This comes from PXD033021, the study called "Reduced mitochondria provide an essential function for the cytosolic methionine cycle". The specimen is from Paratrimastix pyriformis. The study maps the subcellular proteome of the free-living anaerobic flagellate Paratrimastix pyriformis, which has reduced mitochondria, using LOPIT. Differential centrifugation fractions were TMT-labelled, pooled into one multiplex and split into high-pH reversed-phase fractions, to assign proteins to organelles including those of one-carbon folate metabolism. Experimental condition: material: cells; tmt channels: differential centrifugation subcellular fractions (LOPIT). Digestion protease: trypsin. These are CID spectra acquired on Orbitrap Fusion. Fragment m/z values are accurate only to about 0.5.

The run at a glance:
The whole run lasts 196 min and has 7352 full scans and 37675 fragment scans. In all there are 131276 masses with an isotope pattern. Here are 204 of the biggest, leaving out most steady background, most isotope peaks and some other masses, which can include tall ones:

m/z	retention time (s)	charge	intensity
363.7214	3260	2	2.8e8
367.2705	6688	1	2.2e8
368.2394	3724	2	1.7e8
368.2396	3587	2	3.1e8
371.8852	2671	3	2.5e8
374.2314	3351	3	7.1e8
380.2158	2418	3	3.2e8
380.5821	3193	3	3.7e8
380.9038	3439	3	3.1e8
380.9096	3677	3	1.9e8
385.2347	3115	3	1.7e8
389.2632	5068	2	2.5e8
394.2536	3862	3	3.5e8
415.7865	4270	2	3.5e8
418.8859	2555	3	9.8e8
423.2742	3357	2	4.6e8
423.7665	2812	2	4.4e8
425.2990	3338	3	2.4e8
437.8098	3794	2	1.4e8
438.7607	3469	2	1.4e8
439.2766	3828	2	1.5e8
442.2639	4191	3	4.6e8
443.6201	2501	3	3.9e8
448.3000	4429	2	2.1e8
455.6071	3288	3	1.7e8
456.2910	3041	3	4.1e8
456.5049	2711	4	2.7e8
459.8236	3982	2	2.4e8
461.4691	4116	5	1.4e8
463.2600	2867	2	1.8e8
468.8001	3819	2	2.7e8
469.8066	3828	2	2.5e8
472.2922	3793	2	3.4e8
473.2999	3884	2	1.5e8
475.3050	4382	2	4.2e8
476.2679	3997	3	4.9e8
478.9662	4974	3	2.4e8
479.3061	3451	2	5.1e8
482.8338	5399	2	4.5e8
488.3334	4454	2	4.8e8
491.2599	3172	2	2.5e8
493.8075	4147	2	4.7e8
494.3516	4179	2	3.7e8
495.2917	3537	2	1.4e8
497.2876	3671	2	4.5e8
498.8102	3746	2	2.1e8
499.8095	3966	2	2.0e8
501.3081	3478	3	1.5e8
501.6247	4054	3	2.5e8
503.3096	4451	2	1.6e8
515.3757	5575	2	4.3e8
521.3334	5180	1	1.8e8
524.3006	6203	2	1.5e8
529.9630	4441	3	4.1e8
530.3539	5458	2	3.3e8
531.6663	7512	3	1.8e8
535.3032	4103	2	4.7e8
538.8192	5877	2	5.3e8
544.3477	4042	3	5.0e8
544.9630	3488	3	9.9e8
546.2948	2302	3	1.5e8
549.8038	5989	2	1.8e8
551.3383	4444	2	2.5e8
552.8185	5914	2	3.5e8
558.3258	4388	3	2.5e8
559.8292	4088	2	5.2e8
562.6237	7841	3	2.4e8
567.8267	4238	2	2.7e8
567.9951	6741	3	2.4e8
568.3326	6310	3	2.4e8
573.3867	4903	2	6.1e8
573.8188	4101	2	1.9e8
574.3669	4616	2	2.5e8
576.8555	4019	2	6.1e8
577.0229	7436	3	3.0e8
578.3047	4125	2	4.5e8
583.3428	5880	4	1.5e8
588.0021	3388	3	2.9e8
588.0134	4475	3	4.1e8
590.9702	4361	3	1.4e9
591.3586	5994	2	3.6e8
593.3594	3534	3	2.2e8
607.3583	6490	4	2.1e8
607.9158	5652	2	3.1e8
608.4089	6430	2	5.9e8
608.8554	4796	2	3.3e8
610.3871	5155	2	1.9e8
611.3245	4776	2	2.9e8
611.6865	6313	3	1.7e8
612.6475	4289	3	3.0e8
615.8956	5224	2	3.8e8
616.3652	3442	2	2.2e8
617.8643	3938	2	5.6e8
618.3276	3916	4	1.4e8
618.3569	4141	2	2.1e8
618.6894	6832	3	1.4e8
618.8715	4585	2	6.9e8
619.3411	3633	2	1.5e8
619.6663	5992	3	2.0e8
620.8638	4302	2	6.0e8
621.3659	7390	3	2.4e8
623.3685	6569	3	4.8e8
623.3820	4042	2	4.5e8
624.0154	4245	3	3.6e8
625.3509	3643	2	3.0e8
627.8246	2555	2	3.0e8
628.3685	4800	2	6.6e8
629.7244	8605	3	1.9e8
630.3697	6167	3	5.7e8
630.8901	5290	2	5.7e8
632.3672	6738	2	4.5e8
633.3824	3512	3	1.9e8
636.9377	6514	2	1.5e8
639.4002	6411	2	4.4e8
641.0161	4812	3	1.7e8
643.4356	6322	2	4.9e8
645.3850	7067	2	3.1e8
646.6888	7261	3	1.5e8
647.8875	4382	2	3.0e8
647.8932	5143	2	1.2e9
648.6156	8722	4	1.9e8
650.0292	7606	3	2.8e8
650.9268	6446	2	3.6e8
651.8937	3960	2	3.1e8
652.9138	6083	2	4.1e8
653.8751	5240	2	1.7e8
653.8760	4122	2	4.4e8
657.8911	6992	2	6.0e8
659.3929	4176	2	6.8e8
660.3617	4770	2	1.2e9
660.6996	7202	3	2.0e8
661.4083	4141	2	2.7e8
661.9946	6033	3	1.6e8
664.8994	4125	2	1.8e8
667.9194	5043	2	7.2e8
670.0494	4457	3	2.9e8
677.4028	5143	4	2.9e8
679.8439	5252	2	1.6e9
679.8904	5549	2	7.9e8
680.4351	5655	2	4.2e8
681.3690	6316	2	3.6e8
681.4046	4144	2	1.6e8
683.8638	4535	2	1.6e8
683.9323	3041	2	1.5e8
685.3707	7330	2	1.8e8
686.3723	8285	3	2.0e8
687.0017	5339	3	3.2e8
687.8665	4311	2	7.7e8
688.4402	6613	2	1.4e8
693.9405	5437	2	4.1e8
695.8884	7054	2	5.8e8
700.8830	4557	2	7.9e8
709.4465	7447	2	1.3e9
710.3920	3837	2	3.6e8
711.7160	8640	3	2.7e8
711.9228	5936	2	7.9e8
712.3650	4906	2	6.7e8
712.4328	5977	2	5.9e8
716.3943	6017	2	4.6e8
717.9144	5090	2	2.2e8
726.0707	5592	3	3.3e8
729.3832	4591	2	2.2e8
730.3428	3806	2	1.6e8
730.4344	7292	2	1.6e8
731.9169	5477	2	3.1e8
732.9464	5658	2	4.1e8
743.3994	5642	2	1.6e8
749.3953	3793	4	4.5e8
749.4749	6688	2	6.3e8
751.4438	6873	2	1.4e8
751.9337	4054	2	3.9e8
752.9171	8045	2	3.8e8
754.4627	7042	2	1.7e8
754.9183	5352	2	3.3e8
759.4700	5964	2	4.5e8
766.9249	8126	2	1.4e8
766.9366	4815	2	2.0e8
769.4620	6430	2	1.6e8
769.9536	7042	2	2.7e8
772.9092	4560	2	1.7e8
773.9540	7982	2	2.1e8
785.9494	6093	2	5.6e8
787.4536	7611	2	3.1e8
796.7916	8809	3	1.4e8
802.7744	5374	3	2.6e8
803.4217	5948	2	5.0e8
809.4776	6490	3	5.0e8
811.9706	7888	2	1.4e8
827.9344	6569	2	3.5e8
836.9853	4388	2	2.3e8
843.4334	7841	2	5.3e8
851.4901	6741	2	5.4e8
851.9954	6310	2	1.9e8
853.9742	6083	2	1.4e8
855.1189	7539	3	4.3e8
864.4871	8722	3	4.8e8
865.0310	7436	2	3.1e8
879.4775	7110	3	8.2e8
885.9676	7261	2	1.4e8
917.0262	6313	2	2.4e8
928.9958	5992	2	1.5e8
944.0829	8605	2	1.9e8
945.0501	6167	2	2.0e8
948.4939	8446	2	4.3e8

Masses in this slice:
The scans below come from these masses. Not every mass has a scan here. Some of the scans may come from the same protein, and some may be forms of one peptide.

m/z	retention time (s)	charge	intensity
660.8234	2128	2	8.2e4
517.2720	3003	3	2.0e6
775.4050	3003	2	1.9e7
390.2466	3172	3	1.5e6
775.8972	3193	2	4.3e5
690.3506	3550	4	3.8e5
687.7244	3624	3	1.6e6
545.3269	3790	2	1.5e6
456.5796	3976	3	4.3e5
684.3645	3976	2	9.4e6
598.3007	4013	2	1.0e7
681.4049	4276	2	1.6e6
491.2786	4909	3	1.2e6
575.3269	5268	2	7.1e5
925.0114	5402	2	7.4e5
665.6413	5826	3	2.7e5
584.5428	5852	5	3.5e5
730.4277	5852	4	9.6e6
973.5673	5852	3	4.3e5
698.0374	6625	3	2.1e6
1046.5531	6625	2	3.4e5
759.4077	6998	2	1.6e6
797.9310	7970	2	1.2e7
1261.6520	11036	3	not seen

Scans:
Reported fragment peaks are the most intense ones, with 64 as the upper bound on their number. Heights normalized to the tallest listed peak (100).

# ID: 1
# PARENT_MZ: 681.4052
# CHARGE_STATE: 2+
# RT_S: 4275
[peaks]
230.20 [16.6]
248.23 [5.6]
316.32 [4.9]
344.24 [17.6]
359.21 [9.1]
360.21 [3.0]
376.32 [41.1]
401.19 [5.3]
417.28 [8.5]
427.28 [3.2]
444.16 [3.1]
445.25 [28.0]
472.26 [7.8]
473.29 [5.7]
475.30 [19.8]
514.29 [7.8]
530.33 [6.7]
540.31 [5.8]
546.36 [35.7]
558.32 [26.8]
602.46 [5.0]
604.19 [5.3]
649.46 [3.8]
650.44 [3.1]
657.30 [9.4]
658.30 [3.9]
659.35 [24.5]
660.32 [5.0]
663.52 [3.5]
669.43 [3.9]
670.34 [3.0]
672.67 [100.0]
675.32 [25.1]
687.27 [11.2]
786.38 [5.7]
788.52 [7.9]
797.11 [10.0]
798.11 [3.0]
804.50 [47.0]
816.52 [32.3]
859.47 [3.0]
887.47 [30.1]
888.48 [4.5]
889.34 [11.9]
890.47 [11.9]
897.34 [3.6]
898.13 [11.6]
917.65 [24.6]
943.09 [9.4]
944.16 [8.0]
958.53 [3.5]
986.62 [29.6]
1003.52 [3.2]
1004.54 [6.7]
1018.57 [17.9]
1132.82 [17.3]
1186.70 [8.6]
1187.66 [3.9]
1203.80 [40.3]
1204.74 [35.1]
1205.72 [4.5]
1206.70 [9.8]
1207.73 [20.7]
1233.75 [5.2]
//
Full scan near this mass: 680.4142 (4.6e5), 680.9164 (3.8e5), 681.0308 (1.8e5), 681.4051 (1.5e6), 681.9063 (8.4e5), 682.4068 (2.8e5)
Peak identities:
376.32 y1 +K[TMT6plex]
475.30 y2 +V
546.36 y3 +A
675.32 y4 +E
804.50 y5 +E
917.65 y6 +I
1018.57 y7 +T
344.24 b1 +[TMT6plex]-N
445.25 b2 +T
558.32 b3 +I
687.27 b4 +E
816.52 b5 +E
887.47 b6 +A
986.62 b7 +V
359.21 y1-NH3
786.38 y5-H2O
427.28 b2-H2O
540.31 b3-H2O
669.43 b4-H2O
316.32 a1
417.28 a2
530.33 a3
659.35 a4
788.52 a5
859.47 a6
958.53 a7
672.67 parent-H2O++
360.21 y1-NH3 13C
888.48 b6 13C
Match: [TMT6plex]-NTIEEAVK[TMT6plex] - confident, 99%
Source protein: Luminal-binding protein 4 (PAPYR_3039, A0ABQ8UTB7)

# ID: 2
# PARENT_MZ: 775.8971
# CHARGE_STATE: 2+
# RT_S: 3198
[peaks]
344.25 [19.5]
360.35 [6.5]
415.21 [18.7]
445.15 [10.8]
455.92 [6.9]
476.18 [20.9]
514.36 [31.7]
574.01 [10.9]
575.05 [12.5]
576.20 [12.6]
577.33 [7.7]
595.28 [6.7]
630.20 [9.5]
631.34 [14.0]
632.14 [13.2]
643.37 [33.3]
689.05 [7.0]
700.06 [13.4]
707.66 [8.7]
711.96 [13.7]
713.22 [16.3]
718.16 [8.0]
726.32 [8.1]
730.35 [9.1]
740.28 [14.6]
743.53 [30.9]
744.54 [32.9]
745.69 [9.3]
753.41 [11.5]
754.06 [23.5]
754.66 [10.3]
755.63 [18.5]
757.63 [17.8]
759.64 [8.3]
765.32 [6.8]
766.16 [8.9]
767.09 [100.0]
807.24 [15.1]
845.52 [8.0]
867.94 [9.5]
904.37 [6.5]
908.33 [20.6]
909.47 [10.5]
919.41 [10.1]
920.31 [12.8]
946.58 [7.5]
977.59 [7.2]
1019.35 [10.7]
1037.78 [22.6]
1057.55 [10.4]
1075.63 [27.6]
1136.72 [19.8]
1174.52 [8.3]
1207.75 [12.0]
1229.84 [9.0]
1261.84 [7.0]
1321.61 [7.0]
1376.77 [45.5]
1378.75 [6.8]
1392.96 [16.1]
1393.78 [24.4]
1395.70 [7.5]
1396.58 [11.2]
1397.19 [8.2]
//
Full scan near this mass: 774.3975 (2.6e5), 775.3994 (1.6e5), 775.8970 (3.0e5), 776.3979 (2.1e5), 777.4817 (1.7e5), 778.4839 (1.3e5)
Peak identities:
476.18 y4
807.24 y7 +TTE
908.33 y8 +T
1136.72 y10 +VQ[Deamidated]
1207.75 y11 +A
344.25 b1 +[TMT6plex]-N
415.21 b2 +A
514.36 b3 +V
643.37 b4 +Q[Deamidated]
744.54 b5 +T
845.52 b6 +T
946.58 b7 +T
1075.63 b8 +E
1174.52 b9 +V
1261.84 b10 +S
1376.77 b11 +D
360.35 y3-NH3
595.28 y11-H2O++
726.32 b5-H2O
1057.55 b8-H2O
767.09 parent-H2O++
745.69 b5 13C
909.47 y8 13C
Match: [TMT6plex]-NAVQ[Deamidated]TTTEVSDR - confident, 99%
Source protein: Glycoside-Pentoside-Hexuronide:Cation Symporter (MFS) (PAPYR_945, A0ABQ8UY63)

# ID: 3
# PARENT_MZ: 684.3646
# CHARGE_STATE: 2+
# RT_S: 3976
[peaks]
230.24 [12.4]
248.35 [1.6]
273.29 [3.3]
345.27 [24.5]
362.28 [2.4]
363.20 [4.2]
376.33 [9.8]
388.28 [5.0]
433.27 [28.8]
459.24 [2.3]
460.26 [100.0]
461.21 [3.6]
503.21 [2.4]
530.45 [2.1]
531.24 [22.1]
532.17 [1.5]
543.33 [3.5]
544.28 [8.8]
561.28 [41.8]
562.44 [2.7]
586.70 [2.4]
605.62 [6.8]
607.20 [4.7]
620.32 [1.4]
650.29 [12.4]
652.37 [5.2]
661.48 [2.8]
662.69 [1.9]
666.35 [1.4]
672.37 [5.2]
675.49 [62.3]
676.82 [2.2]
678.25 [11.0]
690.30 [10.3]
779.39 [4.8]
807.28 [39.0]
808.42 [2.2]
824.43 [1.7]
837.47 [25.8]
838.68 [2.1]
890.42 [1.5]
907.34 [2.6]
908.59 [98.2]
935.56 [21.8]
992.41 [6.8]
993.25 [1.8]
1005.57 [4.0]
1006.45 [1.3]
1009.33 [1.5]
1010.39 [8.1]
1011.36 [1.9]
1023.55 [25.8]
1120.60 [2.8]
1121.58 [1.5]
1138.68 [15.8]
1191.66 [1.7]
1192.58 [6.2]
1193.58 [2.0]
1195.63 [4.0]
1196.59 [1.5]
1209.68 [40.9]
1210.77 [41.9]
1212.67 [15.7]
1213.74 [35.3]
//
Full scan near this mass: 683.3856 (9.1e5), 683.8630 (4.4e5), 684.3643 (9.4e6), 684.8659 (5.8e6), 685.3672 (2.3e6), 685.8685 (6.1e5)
Peak identities:
376.33 y1 +K[TMT6plex]
433.27 y2 +G
561.28 y3 +Q
690.30 y4 +E
837.47 y5 +F
908.59 y6 +A
1023.55 y7 +D
345.27 b1 +[TMT6plex]-D
460.26 b2 +D
531.24 b3 +A
678.25 b4 +F
807.28 b5 +E
935.56 b6 +Q
992.41 b7 +G
543.33 y3-H2O
544.28 y3-NH3
672.37 y4-H2O
1005.57 y7-H2O
650.29 a4
779.39 a5
907.34 a6
675.49 parent-H2O++
461.21 b2 13C
532.17 b3 13C
562.44 y3 13C
808.42 b5 13C
993.25 b7 13C
Match: [TMT6plex]-DDAFEQGK[TMT6plex] - confident, 99%
Source protein: Glycoside-Pentoside-Hexuronide:Cation Symporter (MFS) (PAPYR_945, A0ABQ8UY63)

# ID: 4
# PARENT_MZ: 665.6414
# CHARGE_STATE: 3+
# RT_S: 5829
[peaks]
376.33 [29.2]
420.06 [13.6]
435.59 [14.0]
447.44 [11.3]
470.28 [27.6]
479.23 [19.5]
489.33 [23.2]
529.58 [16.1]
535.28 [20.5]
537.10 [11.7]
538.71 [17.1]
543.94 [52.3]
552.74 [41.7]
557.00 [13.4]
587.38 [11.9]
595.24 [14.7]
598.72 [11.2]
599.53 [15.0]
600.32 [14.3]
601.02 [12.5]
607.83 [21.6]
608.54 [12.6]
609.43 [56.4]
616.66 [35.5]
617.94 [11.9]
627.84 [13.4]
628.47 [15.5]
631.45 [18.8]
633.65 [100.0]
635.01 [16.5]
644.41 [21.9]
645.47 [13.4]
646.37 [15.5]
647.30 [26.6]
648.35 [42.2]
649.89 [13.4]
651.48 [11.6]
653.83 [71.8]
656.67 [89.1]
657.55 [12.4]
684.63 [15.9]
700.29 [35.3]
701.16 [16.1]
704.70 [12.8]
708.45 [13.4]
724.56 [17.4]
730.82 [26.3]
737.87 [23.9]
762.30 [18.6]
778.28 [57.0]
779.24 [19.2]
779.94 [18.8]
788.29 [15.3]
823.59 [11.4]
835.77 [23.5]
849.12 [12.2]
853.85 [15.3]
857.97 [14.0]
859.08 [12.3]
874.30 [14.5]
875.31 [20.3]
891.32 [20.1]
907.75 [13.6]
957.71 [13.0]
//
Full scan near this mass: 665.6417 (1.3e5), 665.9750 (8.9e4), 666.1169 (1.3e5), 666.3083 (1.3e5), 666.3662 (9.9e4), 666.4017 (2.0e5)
Peak identities:
420.06 y3 +MNR
778.28 y6 +NED
891.32 y7 +L
656.67 y11++
552.74 b7++
609.43 b8++ +L
730.82 b10++ +NE
788.29 b11++ +D
853.85 b12++ +M
543.94 b7-H2O++
535.28 y4 or b2-H2O
779.24 y6 13C
Match: [TMT6plex]-HWMEGSFLNEDMNR - confident, 98%
Source protein: Protofilament ribbon protein (PAPYR_1083, A0ABQ8UTJ2)

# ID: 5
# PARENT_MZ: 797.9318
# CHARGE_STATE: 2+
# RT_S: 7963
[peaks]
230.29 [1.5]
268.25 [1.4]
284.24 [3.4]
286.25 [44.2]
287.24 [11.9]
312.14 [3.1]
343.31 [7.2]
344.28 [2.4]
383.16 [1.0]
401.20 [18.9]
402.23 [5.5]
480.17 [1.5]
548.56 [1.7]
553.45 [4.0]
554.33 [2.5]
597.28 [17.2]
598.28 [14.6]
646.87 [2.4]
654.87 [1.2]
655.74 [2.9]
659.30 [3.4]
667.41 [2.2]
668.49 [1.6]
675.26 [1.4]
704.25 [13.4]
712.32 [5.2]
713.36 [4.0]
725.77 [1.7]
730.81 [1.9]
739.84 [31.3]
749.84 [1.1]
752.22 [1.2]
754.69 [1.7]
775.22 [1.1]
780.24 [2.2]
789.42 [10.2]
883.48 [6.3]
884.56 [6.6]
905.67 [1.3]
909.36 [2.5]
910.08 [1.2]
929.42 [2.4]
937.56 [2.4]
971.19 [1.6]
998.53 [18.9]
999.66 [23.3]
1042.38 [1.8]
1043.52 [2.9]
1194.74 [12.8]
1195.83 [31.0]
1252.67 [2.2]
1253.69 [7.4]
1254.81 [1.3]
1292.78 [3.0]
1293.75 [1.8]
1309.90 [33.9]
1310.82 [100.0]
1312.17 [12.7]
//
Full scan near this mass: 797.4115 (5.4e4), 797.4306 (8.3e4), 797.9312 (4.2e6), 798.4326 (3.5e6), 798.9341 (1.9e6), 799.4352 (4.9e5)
Peak identities:
286.25 y3 +PAV
401.20 y4 +D
597.28 y6 +PV
712.32 y7 +D
1252.67 y12
343.31 b1 +[TMT6plex]-L
553.45 b3 +PL
667.41 b4 +N
883.48 b6 +SE
998.53 b7 +D
1194.74 b9 +PV
1309.90 b10 +D
1292.78 b10-NH3
402.23 y4 13C
1293.75 b10-NH3 13C
Match: [TMT6plex]-LPLNSEDPVDPAV - confident, 99%
Source protein: Glycoside-Pentoside-Hexuronide:Cation Symporter (MFS) (PAPYR_945, A0ABQ8UY63)

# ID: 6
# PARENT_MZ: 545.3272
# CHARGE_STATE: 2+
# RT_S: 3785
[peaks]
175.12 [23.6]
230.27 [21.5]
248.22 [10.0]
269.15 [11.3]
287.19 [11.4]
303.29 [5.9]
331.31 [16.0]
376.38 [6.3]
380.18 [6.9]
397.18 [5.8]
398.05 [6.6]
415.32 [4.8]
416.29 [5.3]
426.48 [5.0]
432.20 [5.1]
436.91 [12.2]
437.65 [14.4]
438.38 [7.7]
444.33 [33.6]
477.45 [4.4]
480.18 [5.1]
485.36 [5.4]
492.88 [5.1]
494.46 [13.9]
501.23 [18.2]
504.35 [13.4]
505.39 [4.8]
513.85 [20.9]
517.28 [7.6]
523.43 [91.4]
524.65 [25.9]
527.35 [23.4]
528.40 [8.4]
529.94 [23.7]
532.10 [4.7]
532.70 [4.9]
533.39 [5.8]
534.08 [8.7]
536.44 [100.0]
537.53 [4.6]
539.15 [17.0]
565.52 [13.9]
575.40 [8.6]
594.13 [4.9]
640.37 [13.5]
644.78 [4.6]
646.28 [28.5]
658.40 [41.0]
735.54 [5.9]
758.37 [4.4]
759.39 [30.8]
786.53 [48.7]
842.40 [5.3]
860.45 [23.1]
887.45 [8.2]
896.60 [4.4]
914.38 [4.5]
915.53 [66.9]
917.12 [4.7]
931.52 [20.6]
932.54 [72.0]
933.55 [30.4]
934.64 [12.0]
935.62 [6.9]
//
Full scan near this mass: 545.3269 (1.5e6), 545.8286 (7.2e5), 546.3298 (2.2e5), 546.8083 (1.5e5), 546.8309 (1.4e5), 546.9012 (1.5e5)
Peak identities:
175.12 y1 +R
432.20 y3 +QE
646.28 y5 +TL
759.39 y6 +L
380.18 y6++
331.31 b1 +[TMT6plex]-T
444.33 b2 +L
658.40 b4 +TL
786.53 b5 +Q
915.53 b6 +E
287.19 y2-NH3
527.35 b3-H2O
640.37 b4-H2O
303.29 a1
416.29 a2
517.28 a3
536.44 parent-H2O++
528.40 b3-H2O 13C
Match: [TMT6plex]-TLTLQER - possible, 45%
Source protein: Protofilament ribbon protein (PAPYR_1083, A0ABQ8UTJ2), if the peptide is right

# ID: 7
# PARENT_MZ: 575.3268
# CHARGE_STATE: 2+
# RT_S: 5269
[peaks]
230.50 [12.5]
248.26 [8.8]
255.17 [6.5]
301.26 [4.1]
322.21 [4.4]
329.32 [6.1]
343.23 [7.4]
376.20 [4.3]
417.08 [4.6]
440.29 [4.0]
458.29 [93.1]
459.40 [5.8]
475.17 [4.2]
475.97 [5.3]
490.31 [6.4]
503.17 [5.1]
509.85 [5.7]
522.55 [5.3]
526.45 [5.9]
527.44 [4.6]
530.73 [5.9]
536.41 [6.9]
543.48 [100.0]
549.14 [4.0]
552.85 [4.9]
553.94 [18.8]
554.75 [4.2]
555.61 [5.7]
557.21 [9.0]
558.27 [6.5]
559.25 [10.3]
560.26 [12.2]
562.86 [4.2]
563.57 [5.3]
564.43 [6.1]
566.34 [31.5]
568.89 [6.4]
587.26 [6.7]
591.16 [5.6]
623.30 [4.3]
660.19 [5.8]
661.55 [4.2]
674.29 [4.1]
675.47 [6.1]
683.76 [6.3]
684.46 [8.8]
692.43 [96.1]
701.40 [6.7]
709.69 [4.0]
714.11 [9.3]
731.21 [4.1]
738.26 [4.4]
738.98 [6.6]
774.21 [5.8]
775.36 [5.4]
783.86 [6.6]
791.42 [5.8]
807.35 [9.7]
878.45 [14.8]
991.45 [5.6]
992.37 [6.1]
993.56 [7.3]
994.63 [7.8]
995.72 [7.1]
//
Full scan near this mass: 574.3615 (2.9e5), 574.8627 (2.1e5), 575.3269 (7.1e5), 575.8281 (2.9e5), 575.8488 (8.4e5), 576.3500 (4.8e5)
Peak identities:
458.29 y4
807.35 y7 +FSD
343.23 b1 +[TMT6plex]-L
490.31 b2 +F
692.43 b4 +SD
791.42 b5 +V
878.45 b6 +S
255.17 y2-NH3
440.29 y4-H2O
559.25 b3-H2O
674.29 b4-H2O
566.34 parent-H2O++
459.40 y4 13C
Match: [TMT6plex]-LFSDVSPR - likely, 70%
Source protein: COMPASS component SWD1 (PAPYR_2650, A0ABQ8UPU0), if the peptide is right

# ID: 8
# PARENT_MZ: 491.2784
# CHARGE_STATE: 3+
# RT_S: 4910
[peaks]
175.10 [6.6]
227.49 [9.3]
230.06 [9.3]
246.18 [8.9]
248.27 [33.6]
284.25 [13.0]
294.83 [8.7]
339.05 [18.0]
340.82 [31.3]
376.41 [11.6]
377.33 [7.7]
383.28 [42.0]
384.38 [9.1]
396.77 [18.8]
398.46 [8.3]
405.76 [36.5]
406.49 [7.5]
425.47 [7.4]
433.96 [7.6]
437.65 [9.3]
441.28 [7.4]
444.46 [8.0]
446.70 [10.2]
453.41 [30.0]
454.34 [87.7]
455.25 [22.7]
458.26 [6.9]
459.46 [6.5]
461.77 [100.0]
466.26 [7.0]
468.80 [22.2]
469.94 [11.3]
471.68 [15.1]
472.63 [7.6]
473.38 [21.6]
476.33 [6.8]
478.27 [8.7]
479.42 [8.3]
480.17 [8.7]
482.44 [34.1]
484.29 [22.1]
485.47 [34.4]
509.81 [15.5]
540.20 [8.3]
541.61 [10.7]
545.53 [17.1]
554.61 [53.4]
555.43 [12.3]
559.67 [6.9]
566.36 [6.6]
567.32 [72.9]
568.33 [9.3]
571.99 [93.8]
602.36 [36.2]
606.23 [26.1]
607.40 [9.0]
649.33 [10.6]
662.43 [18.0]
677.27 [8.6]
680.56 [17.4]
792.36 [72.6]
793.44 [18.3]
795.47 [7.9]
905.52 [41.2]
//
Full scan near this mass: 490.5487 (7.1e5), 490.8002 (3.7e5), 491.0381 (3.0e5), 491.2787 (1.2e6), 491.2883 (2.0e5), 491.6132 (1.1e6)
Peak identities:
175.10 y1 +R
246.18 y2 +A
383.28 y3 +H
454.34 y4 +A
567.32 y5 +L
284.25 y5++
680.56 y6 +L
340.82 y6++
795.47 y7 +D
398.46 y7++
433.96 y8++ +A
478.27 b2 +[TMT6plex]-FT
606.23 b3 +Q
677.27 b4 +A
792.36 b5 +D
396.77 b5++
905.52 b6 +L
453.41 b6++
509.81 b7++ +L
545.53 b8++ +A
444.46 b6-H2O++
649.33 b10++ or a4
485.47 parent-H2O+++
384.38 y3 13C
455.25 y4 13C
568.33 y5 13C
607.40 b3 13C
793.44 b5 13C
Match: [TMT6plex]-FTQADLLAHAR - confident, 99%
Source protein: Mitochondrial-processing peptidase subunit beta (PAPYR_1721, A0ABQ8UW87)

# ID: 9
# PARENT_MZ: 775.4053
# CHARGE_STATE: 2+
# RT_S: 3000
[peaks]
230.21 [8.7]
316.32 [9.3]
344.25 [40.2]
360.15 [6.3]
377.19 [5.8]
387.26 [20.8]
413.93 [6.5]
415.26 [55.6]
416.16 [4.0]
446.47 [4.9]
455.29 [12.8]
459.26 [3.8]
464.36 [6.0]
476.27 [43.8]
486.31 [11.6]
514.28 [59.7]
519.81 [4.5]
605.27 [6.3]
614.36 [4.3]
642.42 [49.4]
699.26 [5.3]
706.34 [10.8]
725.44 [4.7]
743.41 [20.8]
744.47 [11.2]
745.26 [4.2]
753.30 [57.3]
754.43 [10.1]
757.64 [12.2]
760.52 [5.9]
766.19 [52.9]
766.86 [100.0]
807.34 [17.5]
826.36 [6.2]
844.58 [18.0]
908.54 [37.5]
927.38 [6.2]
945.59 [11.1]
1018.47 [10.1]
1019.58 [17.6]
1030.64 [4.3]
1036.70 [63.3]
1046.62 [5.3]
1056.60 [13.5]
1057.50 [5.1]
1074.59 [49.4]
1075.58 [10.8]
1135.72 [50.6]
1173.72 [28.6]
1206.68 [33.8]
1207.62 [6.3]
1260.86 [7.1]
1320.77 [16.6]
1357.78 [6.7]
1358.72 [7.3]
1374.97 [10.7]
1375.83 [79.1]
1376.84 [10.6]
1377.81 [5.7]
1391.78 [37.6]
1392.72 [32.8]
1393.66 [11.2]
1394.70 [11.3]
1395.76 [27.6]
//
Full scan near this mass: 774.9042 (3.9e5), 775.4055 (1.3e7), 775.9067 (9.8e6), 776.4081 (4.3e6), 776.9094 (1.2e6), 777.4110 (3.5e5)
Compared with scan 2, the neutral mass is about 0.98 Da lighter. The peaks in common include that scan's b1, b2, b3, y4, y7 and y8.
Peak identities:
377.19 y3 +SDR
476.27 y4 +V
605.27 y5 +E
706.34 y6 +T
807.34 y7 +T
908.54 y8 +T
1036.70 y9 +Q
1135.72 y10 +V
1206.68 y11 +A
344.25 b1 +[TMT6plex]-N
415.26 b2 +A
514.28 b3 +V
642.42 b4 +Q
743.41 b5 +T
844.58 b6 +T
945.59 b7 +T
1074.59 b8 +E
1173.72 b9 +V
1260.86 b10 +S
1375.83 b11 +D
360.15 y3-NH3
459.26 y4-NH3
1018.47 y9-H2O
1019.58 y9-NH3
725.44 b5-H2O
826.36 b6-H2O
927.38 b7-H2O
1056.60 b8-H2O
1357.78 b11-H2O
1358.72 b11-NH3
316.32 a1
387.26 a2
486.31 a3
614.36 a4
1046.62 a8
766.86 parent-H2O++
416.16 b2 13C
744.47 b5 13C
1075.58 b8 13C
1207.62 y11 13C
1376.84 b11 13C
Match: [TMT6plex]-NAVQTTTEVSDR - confident, 99%
Source protein: Glycoside-Pentoside-Hexuronide:Cation Symporter (MFS) (PAPYR_945, A0ABQ8UY63)

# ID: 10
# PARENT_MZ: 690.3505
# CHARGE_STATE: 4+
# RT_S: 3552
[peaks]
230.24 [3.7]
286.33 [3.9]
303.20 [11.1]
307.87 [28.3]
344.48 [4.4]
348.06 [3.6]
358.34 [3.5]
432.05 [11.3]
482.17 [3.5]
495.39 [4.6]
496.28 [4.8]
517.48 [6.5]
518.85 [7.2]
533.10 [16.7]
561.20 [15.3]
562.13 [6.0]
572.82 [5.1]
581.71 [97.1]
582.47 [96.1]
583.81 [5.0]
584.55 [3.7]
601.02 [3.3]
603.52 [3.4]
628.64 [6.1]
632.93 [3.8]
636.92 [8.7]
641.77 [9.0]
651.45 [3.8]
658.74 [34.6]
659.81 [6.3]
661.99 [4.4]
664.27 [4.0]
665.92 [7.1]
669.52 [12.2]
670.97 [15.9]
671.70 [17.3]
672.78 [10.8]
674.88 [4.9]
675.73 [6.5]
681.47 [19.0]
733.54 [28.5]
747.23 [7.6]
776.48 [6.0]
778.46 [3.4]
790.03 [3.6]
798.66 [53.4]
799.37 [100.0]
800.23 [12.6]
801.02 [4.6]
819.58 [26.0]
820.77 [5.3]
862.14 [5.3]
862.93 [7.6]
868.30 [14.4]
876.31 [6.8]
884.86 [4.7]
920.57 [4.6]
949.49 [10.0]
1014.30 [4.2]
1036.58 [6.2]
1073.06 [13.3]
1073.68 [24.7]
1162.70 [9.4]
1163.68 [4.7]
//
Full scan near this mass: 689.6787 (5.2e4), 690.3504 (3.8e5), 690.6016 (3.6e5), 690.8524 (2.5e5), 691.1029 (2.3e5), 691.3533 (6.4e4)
Peak identities:
303.20 y2 +QR
561.20 y4 +EE
747.23 y6 +AD
876.31 y7 +E
799.37 y11++
533.10 y11+++
884.86 y13++ +GD
920.57 y14++ +A
1073.06 y17++ +TFG
307.87 b3++ +[TMT6plex]-RLD
1162.70 b9
581.71 b9++
671.70 b14+++
733.54 b16+++ +AD
819.58 b18+++ +EE
432.05 y3 or b5++
562.13 y4 13C
1163.68 b9 13C
Match: [TMT6plex]-RLDTFGAGDPEK[TMT6plex]HEADEEQR - confident, 99%
Source protein: RNA ligase domain-containing protein (PAPYR_4032, A0ABQ8UL70)

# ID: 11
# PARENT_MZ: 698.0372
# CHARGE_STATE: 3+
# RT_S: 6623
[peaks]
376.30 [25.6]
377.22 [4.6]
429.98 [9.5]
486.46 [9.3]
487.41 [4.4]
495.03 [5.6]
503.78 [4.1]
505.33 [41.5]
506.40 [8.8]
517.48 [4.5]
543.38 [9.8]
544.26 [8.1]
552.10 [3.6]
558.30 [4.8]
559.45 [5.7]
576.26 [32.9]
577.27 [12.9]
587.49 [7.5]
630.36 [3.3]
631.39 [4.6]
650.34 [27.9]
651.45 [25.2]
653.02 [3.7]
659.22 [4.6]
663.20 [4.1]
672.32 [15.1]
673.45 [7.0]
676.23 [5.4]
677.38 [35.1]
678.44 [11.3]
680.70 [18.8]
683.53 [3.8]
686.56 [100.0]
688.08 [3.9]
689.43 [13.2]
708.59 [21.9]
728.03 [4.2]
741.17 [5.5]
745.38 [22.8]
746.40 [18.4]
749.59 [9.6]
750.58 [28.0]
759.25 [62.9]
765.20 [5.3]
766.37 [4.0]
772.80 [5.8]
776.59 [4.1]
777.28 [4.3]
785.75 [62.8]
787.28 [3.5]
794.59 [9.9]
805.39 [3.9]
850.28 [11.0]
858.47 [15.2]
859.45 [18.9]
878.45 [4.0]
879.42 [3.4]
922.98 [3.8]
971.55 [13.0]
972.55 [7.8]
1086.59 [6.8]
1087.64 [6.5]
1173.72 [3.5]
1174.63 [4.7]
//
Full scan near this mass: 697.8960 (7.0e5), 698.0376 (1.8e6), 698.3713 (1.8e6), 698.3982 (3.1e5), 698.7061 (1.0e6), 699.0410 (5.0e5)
Peak identities:
376.30 y1 +K[TMT6plex]
505.33 y2 +E
576.26 y3 +A
677.38 y4 +T
805.39 y5 +Q
503.78 y7++ +SN
543.38 b3 +[TMT6plex]-EAI
672.32 b4 +E
858.47 b5 +W
971.55 b6 +L
486.46 b6++
1086.59 b7 +D
1173.72 b8 +S
587.49 b8++
708.59 b10++ +NQ
759.25 b11++ +T
794.59 b12++ +A
785.75 b12-H2O++
377.22 y1 13C
506.40 y2 13C
577.27 y3 13C
673.45 b4 13C
678.44 y4 13C
972.55 b6 13C
Match: [TMT6plex]-EAIEWLDSNQTAEK[TMT6plex] - confident, 99%
Source protein: Luminal-binding protein 4 (PAPYR_3039, A0ABQ8UTB7)

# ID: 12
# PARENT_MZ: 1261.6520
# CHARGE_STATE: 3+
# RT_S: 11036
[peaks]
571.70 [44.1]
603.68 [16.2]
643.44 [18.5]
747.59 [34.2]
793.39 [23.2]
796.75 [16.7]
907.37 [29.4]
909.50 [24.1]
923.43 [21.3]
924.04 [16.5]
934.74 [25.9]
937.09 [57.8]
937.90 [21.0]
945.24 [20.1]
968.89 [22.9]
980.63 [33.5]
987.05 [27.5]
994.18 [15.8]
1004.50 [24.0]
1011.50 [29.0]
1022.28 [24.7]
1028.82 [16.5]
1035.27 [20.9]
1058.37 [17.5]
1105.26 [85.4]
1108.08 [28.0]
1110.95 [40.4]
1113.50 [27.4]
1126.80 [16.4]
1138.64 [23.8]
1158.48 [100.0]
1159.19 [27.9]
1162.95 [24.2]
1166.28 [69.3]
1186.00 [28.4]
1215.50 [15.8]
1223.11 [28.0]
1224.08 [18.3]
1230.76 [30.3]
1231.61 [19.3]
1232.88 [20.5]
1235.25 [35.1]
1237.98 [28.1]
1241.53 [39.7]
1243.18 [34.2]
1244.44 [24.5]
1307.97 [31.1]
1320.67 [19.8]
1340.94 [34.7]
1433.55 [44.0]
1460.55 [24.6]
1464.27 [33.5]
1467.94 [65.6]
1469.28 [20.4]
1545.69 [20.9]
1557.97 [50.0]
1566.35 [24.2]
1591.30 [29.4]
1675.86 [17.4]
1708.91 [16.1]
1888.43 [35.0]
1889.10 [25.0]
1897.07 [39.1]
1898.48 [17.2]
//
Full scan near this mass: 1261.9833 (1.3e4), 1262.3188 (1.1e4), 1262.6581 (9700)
Peak identities: none
Match: unidentified

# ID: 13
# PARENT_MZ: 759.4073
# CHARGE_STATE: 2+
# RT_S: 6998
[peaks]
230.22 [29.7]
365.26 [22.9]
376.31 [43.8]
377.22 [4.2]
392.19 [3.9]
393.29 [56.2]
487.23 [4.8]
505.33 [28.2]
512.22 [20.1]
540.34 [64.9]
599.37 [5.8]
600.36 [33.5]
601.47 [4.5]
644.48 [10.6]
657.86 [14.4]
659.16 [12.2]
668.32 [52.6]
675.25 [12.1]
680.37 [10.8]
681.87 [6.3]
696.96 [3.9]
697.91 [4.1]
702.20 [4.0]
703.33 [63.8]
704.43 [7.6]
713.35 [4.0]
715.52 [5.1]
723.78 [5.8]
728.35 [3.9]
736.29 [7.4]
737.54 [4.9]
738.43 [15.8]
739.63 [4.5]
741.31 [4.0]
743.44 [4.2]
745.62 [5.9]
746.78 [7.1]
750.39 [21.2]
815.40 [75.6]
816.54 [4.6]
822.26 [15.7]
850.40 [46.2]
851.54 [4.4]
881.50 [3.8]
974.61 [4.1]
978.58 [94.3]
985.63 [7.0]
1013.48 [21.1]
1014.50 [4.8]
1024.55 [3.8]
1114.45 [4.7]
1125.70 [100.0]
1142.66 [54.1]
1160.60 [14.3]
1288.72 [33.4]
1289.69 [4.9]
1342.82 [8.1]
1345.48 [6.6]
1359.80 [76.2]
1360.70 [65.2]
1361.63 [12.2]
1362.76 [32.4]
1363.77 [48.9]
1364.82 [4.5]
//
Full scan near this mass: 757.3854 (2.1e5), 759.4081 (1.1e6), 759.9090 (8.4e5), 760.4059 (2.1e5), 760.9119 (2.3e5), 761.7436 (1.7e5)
Peak identities:
376.31 y1 +K[TMT6plex]
505.33 y2 +E
668.32 y3 +Y
815.40 y4 +F
978.58 y5 +Y
1125.70 y6 +F
393.29 b1 +[TMT6plex]-Y
540.34 b2 +F
703.33 b3 +Y
850.40 b4 +F
1013.48 b5 +Y
1142.66 b6 +E
487.23 y2-H2O
365.26 a1
512.22 a2
675.25 a3
750.39 parent-H2O++
377.22 y1 13C
704.43 b3 13C
816.54 y4 13C
851.54 b4 13C
1014.50 b5 13C
Match: [TMT6plex]-YFYFYEK[TMT6plex] - confident, 99%
Source protein: Ceramidase (PAPYR_8078, A0ABQ8UBD0)

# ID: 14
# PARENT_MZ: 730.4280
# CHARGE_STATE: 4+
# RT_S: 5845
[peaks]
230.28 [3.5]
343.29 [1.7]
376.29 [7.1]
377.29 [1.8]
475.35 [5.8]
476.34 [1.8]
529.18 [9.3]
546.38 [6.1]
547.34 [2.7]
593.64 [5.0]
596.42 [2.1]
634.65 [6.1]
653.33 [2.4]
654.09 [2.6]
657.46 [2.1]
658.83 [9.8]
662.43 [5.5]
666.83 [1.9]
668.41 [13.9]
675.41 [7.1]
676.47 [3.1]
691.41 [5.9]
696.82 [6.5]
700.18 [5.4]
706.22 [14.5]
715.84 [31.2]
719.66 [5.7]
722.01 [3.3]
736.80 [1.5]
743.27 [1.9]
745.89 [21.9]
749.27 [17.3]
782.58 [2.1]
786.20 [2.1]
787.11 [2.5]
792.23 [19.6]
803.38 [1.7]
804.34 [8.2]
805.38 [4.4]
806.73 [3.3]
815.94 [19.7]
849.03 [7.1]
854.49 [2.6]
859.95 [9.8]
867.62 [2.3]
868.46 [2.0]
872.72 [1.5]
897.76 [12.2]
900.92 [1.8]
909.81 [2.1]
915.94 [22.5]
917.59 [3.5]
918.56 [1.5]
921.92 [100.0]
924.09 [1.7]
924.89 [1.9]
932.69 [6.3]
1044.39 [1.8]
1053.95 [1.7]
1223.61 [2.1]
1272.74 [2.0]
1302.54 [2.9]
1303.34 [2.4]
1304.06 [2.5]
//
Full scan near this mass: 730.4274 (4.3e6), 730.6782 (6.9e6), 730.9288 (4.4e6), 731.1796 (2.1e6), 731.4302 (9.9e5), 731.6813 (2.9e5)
Relative to scan 1, the neutral mass is about 1556.89 Da heavier. The peaks in common include that scan's y1, y2, y3, y4, y5 and y6.
Peak identities:
376.29 y1 +K[TMT6plex]
475.35 y2 +V
546.38 y3 +A
675.41 y4 +E
804.34 y5 +E
917.59 y6 +I
745.89 y9++ +K[TMT6plex]NT
867.62 y11++ +ED
859.95 y17+++
343.29 b1 +[TMT6plex]-L
529.18 b6++
715.84 b9++ +EED
668.41 b12+++ +K[TMT6plex]NT
657.46 y4-H2O
658.83 y13-H2O+++
706.22 b9-H2O++ or b13+++
377.29 y1 13C
476.34 y2 13C
547.34 y3 13C
676.47 y4 13C
805.38 y5 13C
918.56 y6 13C
Match: [TMT6plex]-LGGK[TMT6plex]LEEEDK[TMT6plex]NTIEEAVK[TMT6plex] - confident, 99%
Source protein: Luminal-binding protein 4 (PAPYR_3039, A0ABQ8UTB7)

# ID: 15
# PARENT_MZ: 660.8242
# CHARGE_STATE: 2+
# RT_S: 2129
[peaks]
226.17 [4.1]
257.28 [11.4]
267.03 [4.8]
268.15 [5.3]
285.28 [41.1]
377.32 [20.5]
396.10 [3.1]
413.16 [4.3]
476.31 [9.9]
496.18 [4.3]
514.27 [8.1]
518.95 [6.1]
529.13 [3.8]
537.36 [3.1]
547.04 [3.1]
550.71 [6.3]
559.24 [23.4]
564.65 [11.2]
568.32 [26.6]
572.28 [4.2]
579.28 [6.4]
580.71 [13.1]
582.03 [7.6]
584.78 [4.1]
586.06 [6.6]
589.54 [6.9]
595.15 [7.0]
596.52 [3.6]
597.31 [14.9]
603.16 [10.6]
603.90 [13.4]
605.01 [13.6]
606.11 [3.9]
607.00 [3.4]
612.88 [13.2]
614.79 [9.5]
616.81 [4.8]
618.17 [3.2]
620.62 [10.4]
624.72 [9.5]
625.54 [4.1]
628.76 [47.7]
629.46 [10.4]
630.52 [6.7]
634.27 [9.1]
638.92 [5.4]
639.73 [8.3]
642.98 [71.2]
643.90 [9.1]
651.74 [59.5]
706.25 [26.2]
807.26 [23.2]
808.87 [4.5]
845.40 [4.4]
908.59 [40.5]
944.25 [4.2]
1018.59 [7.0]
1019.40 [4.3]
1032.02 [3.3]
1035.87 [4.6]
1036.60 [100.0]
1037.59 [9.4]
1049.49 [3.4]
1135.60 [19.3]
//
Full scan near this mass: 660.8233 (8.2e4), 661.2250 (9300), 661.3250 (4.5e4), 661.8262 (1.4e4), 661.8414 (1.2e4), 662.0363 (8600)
Relative to scan 9, the neutral mass is about 229.16 Da lighter. Recurring here: that scan's y3, y4, y6, y7, y8, y9 and y10. Shifted by that mass: that scan's b3 to 285.28, b4 to 413.16, b5 to 514.27, b8 to 845.40.
Peak identities:
377.32 y3 +SDR
476.31 y4 +V
706.25 y6 +TE
807.26 y7 +T
908.59 y8 +T
1036.60 y9 +Q
518.95 y9++
1135.60 y10 +V
568.32 y10++
603.90 y11++ +A
285.28 b3 +NAV
413.16 b4 +Q
514.27 b5 +T
845.40 b8 +TTE
1018.59 y9-H2O
268.15 b3-NH3
396.10 b4-NH3
496.18 b5-H2O
597.31 b6-H2O
257.28 a3
651.74 parent-H2O++
1019.40 y9-H2O 13C
1037.59 y9 13C
Match: NAVQTTTEVSDR - confident, 99%
Source protein: Glycoside-Pentoside-Hexuronide:Cation Symporter (MFS) (PAPYR_945, A0ABQ8UY63)

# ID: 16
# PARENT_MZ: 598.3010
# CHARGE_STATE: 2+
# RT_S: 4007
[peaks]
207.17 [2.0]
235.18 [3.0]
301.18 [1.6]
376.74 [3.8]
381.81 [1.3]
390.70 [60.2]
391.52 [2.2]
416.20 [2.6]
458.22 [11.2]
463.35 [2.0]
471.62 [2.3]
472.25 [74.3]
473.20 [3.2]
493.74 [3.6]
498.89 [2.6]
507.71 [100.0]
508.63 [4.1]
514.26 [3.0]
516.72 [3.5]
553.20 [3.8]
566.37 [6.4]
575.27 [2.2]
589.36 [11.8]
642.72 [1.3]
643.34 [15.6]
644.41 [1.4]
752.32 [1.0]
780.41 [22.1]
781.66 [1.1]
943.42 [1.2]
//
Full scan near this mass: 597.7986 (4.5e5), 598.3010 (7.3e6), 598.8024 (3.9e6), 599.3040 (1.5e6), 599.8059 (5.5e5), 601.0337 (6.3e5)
Peak identities:
416.20 y3 +YAY
553.20 y4 +H
514.26 b3 +[TMT6plex]-NGL
643.34 b4 +E
780.41 b5 +H
390.70 b5++
943.42 b6 +Y
472.25 b6++
507.71 b7++ +A
235.18 y2-H2O
589.36 parent-H2O++
644.41 b4 13C
Match: [TMT6plex]-NGLEHYAY - confident, 99%
Source protein: Luminal-binding protein 4 (PAPYR_3039, A0ABQ8UTB7)

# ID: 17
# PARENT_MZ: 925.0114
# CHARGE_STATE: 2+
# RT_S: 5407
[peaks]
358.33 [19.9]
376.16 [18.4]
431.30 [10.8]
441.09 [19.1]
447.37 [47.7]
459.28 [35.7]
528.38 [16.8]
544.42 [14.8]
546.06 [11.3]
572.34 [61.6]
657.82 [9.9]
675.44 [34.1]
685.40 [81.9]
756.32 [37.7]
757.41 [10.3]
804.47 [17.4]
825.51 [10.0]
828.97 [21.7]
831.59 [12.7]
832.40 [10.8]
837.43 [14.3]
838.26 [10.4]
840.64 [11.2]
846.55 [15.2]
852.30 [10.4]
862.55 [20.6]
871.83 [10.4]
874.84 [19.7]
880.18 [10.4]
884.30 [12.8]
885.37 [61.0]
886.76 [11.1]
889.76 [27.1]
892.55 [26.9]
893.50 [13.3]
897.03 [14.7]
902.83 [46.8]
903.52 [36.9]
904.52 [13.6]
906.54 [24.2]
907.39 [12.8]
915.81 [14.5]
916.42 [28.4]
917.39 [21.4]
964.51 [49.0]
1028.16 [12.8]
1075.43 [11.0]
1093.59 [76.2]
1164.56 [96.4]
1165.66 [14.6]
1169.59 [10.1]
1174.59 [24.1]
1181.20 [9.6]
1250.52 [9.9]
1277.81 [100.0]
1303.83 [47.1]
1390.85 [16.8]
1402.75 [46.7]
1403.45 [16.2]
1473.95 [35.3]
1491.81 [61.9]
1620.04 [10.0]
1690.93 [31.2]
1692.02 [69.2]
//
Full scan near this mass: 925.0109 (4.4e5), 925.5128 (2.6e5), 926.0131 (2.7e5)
Peak identities:
376.16 y1 +K[TMT6plex]
447.37 y2 +A
675.44 y4 +EV
804.47 y5 +E
964.51 y6 +C[Carbamidomethyl]
1093.59 y7 +E
1164.56 y8 +A
1277.81 y9 +L
1390.85 y10 +I
1491.81 y11 +T
358.33 b1 +[TMT6plex]-Q
459.28 b2 +T
572.34 b3 +I
685.40 b4 +L
756.32 b5 +A
1174.59 b8 +EC[Carbamidomethyl]E
1402.75 b10 +EV
528.38 y3-H2O
431.30 a2
544.42 a3
757.41 b5 13C
1165.66 y8 13C
Match: [TMT6plex]-QTILAEC[Carbamidomethyl]EEVAK[TMT6plex] - confident, 99%
Source protein: Mitochondrial-processing peptidase subunit beta (PAPYR_1721, A0ABQ8UW87)

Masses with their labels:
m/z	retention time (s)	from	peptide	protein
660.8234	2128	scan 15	NAVQTTTEVSDR	Glycoside-Pentoside-Hexuronide:Cation Symporter (MFS) (A0ABQ8UY63)
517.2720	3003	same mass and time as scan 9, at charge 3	[TMT6plex]-NAVQTTTEVSDR	Glycoside-Pentoside-Hexuronide:Cation Symporter (MFS) (A0ABQ8UY63)
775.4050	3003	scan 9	[TMT6plex]-NAVQTTTEVSDR	Glycoside-Pentoside-Hexuronide:Cation Symporter (MFS) (A0ABQ8UY63)
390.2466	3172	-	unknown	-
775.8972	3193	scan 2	[TMT6plex]-NAVQ[Deamidated]TTTEVSDR	Glycoside-Pentoside-Hexuronide:Cation Symporter (MFS) (A0ABQ8UY63)
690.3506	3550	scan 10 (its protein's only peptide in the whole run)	[TMT6plex]-RLDTFGAGDPEK[TMT6plex]HEADEEQR	RNA ligase domain-containing protein (A0ABQ8UL70) (rests on one peptide)
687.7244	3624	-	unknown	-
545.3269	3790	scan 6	[TMT6plex]-TLTLQER (only a guess)	Protofilament ribbon protein (A0ABQ8UTJ2), if the peptide is right
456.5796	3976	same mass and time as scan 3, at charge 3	[TMT6plex]-DDAFEQGK[TMT6plex]	Glycoside-Pentoside-Hexuronide:Cation Symporter (MFS) (A0ABQ8UY63)
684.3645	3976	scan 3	[TMT6plex]-DDAFEQGK[TMT6plex]	Glycoside-Pentoside-Hexuronide:Cation Symporter (MFS) (A0ABQ8UY63)
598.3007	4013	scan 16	[TMT6plex]-NGLEHYAY	Luminal-binding protein 4 (A0ABQ8UTB7)
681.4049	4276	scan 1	[TMT6plex]-NTIEEAVK[TMT6plex]	Luminal-binding protein 4 (A0ABQ8UTB7)
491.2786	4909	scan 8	[TMT6plex]-FTQADLLAHAR	Mitochondrial-processing peptidase subunit beta (A0ABQ8UW87)
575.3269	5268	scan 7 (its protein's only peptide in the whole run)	[TMT6plex]-LFSDVSPR (uncertain)	COMPASS component SWD1 (A0ABQ8UPU0), if the peptide is right (rests on one peptide)
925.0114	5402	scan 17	[TMT6plex]-QTILAEC[Carbamidomethyl]EEVAK[TMT6plex]	Mitochondrial-processing peptidase subunit beta (A0ABQ8UW87)
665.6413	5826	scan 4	[TMT6plex]-HWMEGSFLNEDMNR	Protofilament ribbon protein (A0ABQ8UTJ2)
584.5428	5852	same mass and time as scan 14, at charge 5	[TMT6plex]-LGGK[TMT6plex]LEEEDK[TMT6plex]NTIEEAVK[TMT6plex]	Luminal-binding protein 4 (A0ABQ8UTB7)
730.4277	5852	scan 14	[TMT6plex]-LGGK[TMT6plex]LEEEDK[TMT6plex]NTIEEAVK[TMT6plex]	Luminal-binding protein 4 (A0ABQ8UTB7)
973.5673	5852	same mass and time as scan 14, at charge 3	[TMT6plex]-LGGK[TMT6plex]LEEEDK[TMT6plex]NTIEEAVK[TMT6plex]	Luminal-binding protein 4 (A0ABQ8UTB7)
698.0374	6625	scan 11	[TMT6plex]-EAIEWLDSNQTAEK[TMT6plex]	Luminal-binding protein 4 (A0ABQ8UTB7)
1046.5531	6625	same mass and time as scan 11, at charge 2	[TMT6plex]-EAIEWLDSNQTAEK[TMT6plex]	Luminal-binding protein 4 (A0ABQ8UTB7)
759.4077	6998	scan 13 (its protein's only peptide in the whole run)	[TMT6plex]-YFYFYEK[TMT6plex]	Ceramidase (A0ABQ8UBD0) (rests on one peptide)
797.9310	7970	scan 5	[TMT6plex]-LPLNSEDPVDPAV	Glycoside-Pentoside-Hexuronide:Cation Symporter (MFS) (A0ABQ8UY63)
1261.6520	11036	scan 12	unknown	-

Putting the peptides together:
- Scans 1, 11, 14 and 16: 4 peptides of Luminal-binding protein 4 (PAPYR_3039, A0ABQ8UTB7). These scans cover residues 669-676 and 688-719 of its 764 residues.
- Scans 2, 3, 5, 9 and 15: 3 peptides of Glycoside-Pentoside-Hexuronide:Cation Symporter (MFS) (PAPYR_945, A0ABQ8UY63). These scans cover residues 335-342 and 490-514 of its 514 residues.
- Scans 8 and 17: 2 peptides of Mitochondrial-processing peptidase subunit beta (PAPYR_1721, A0ABQ8UW87). These scans cover residues 113-124 and 151-161 of its 196 residues.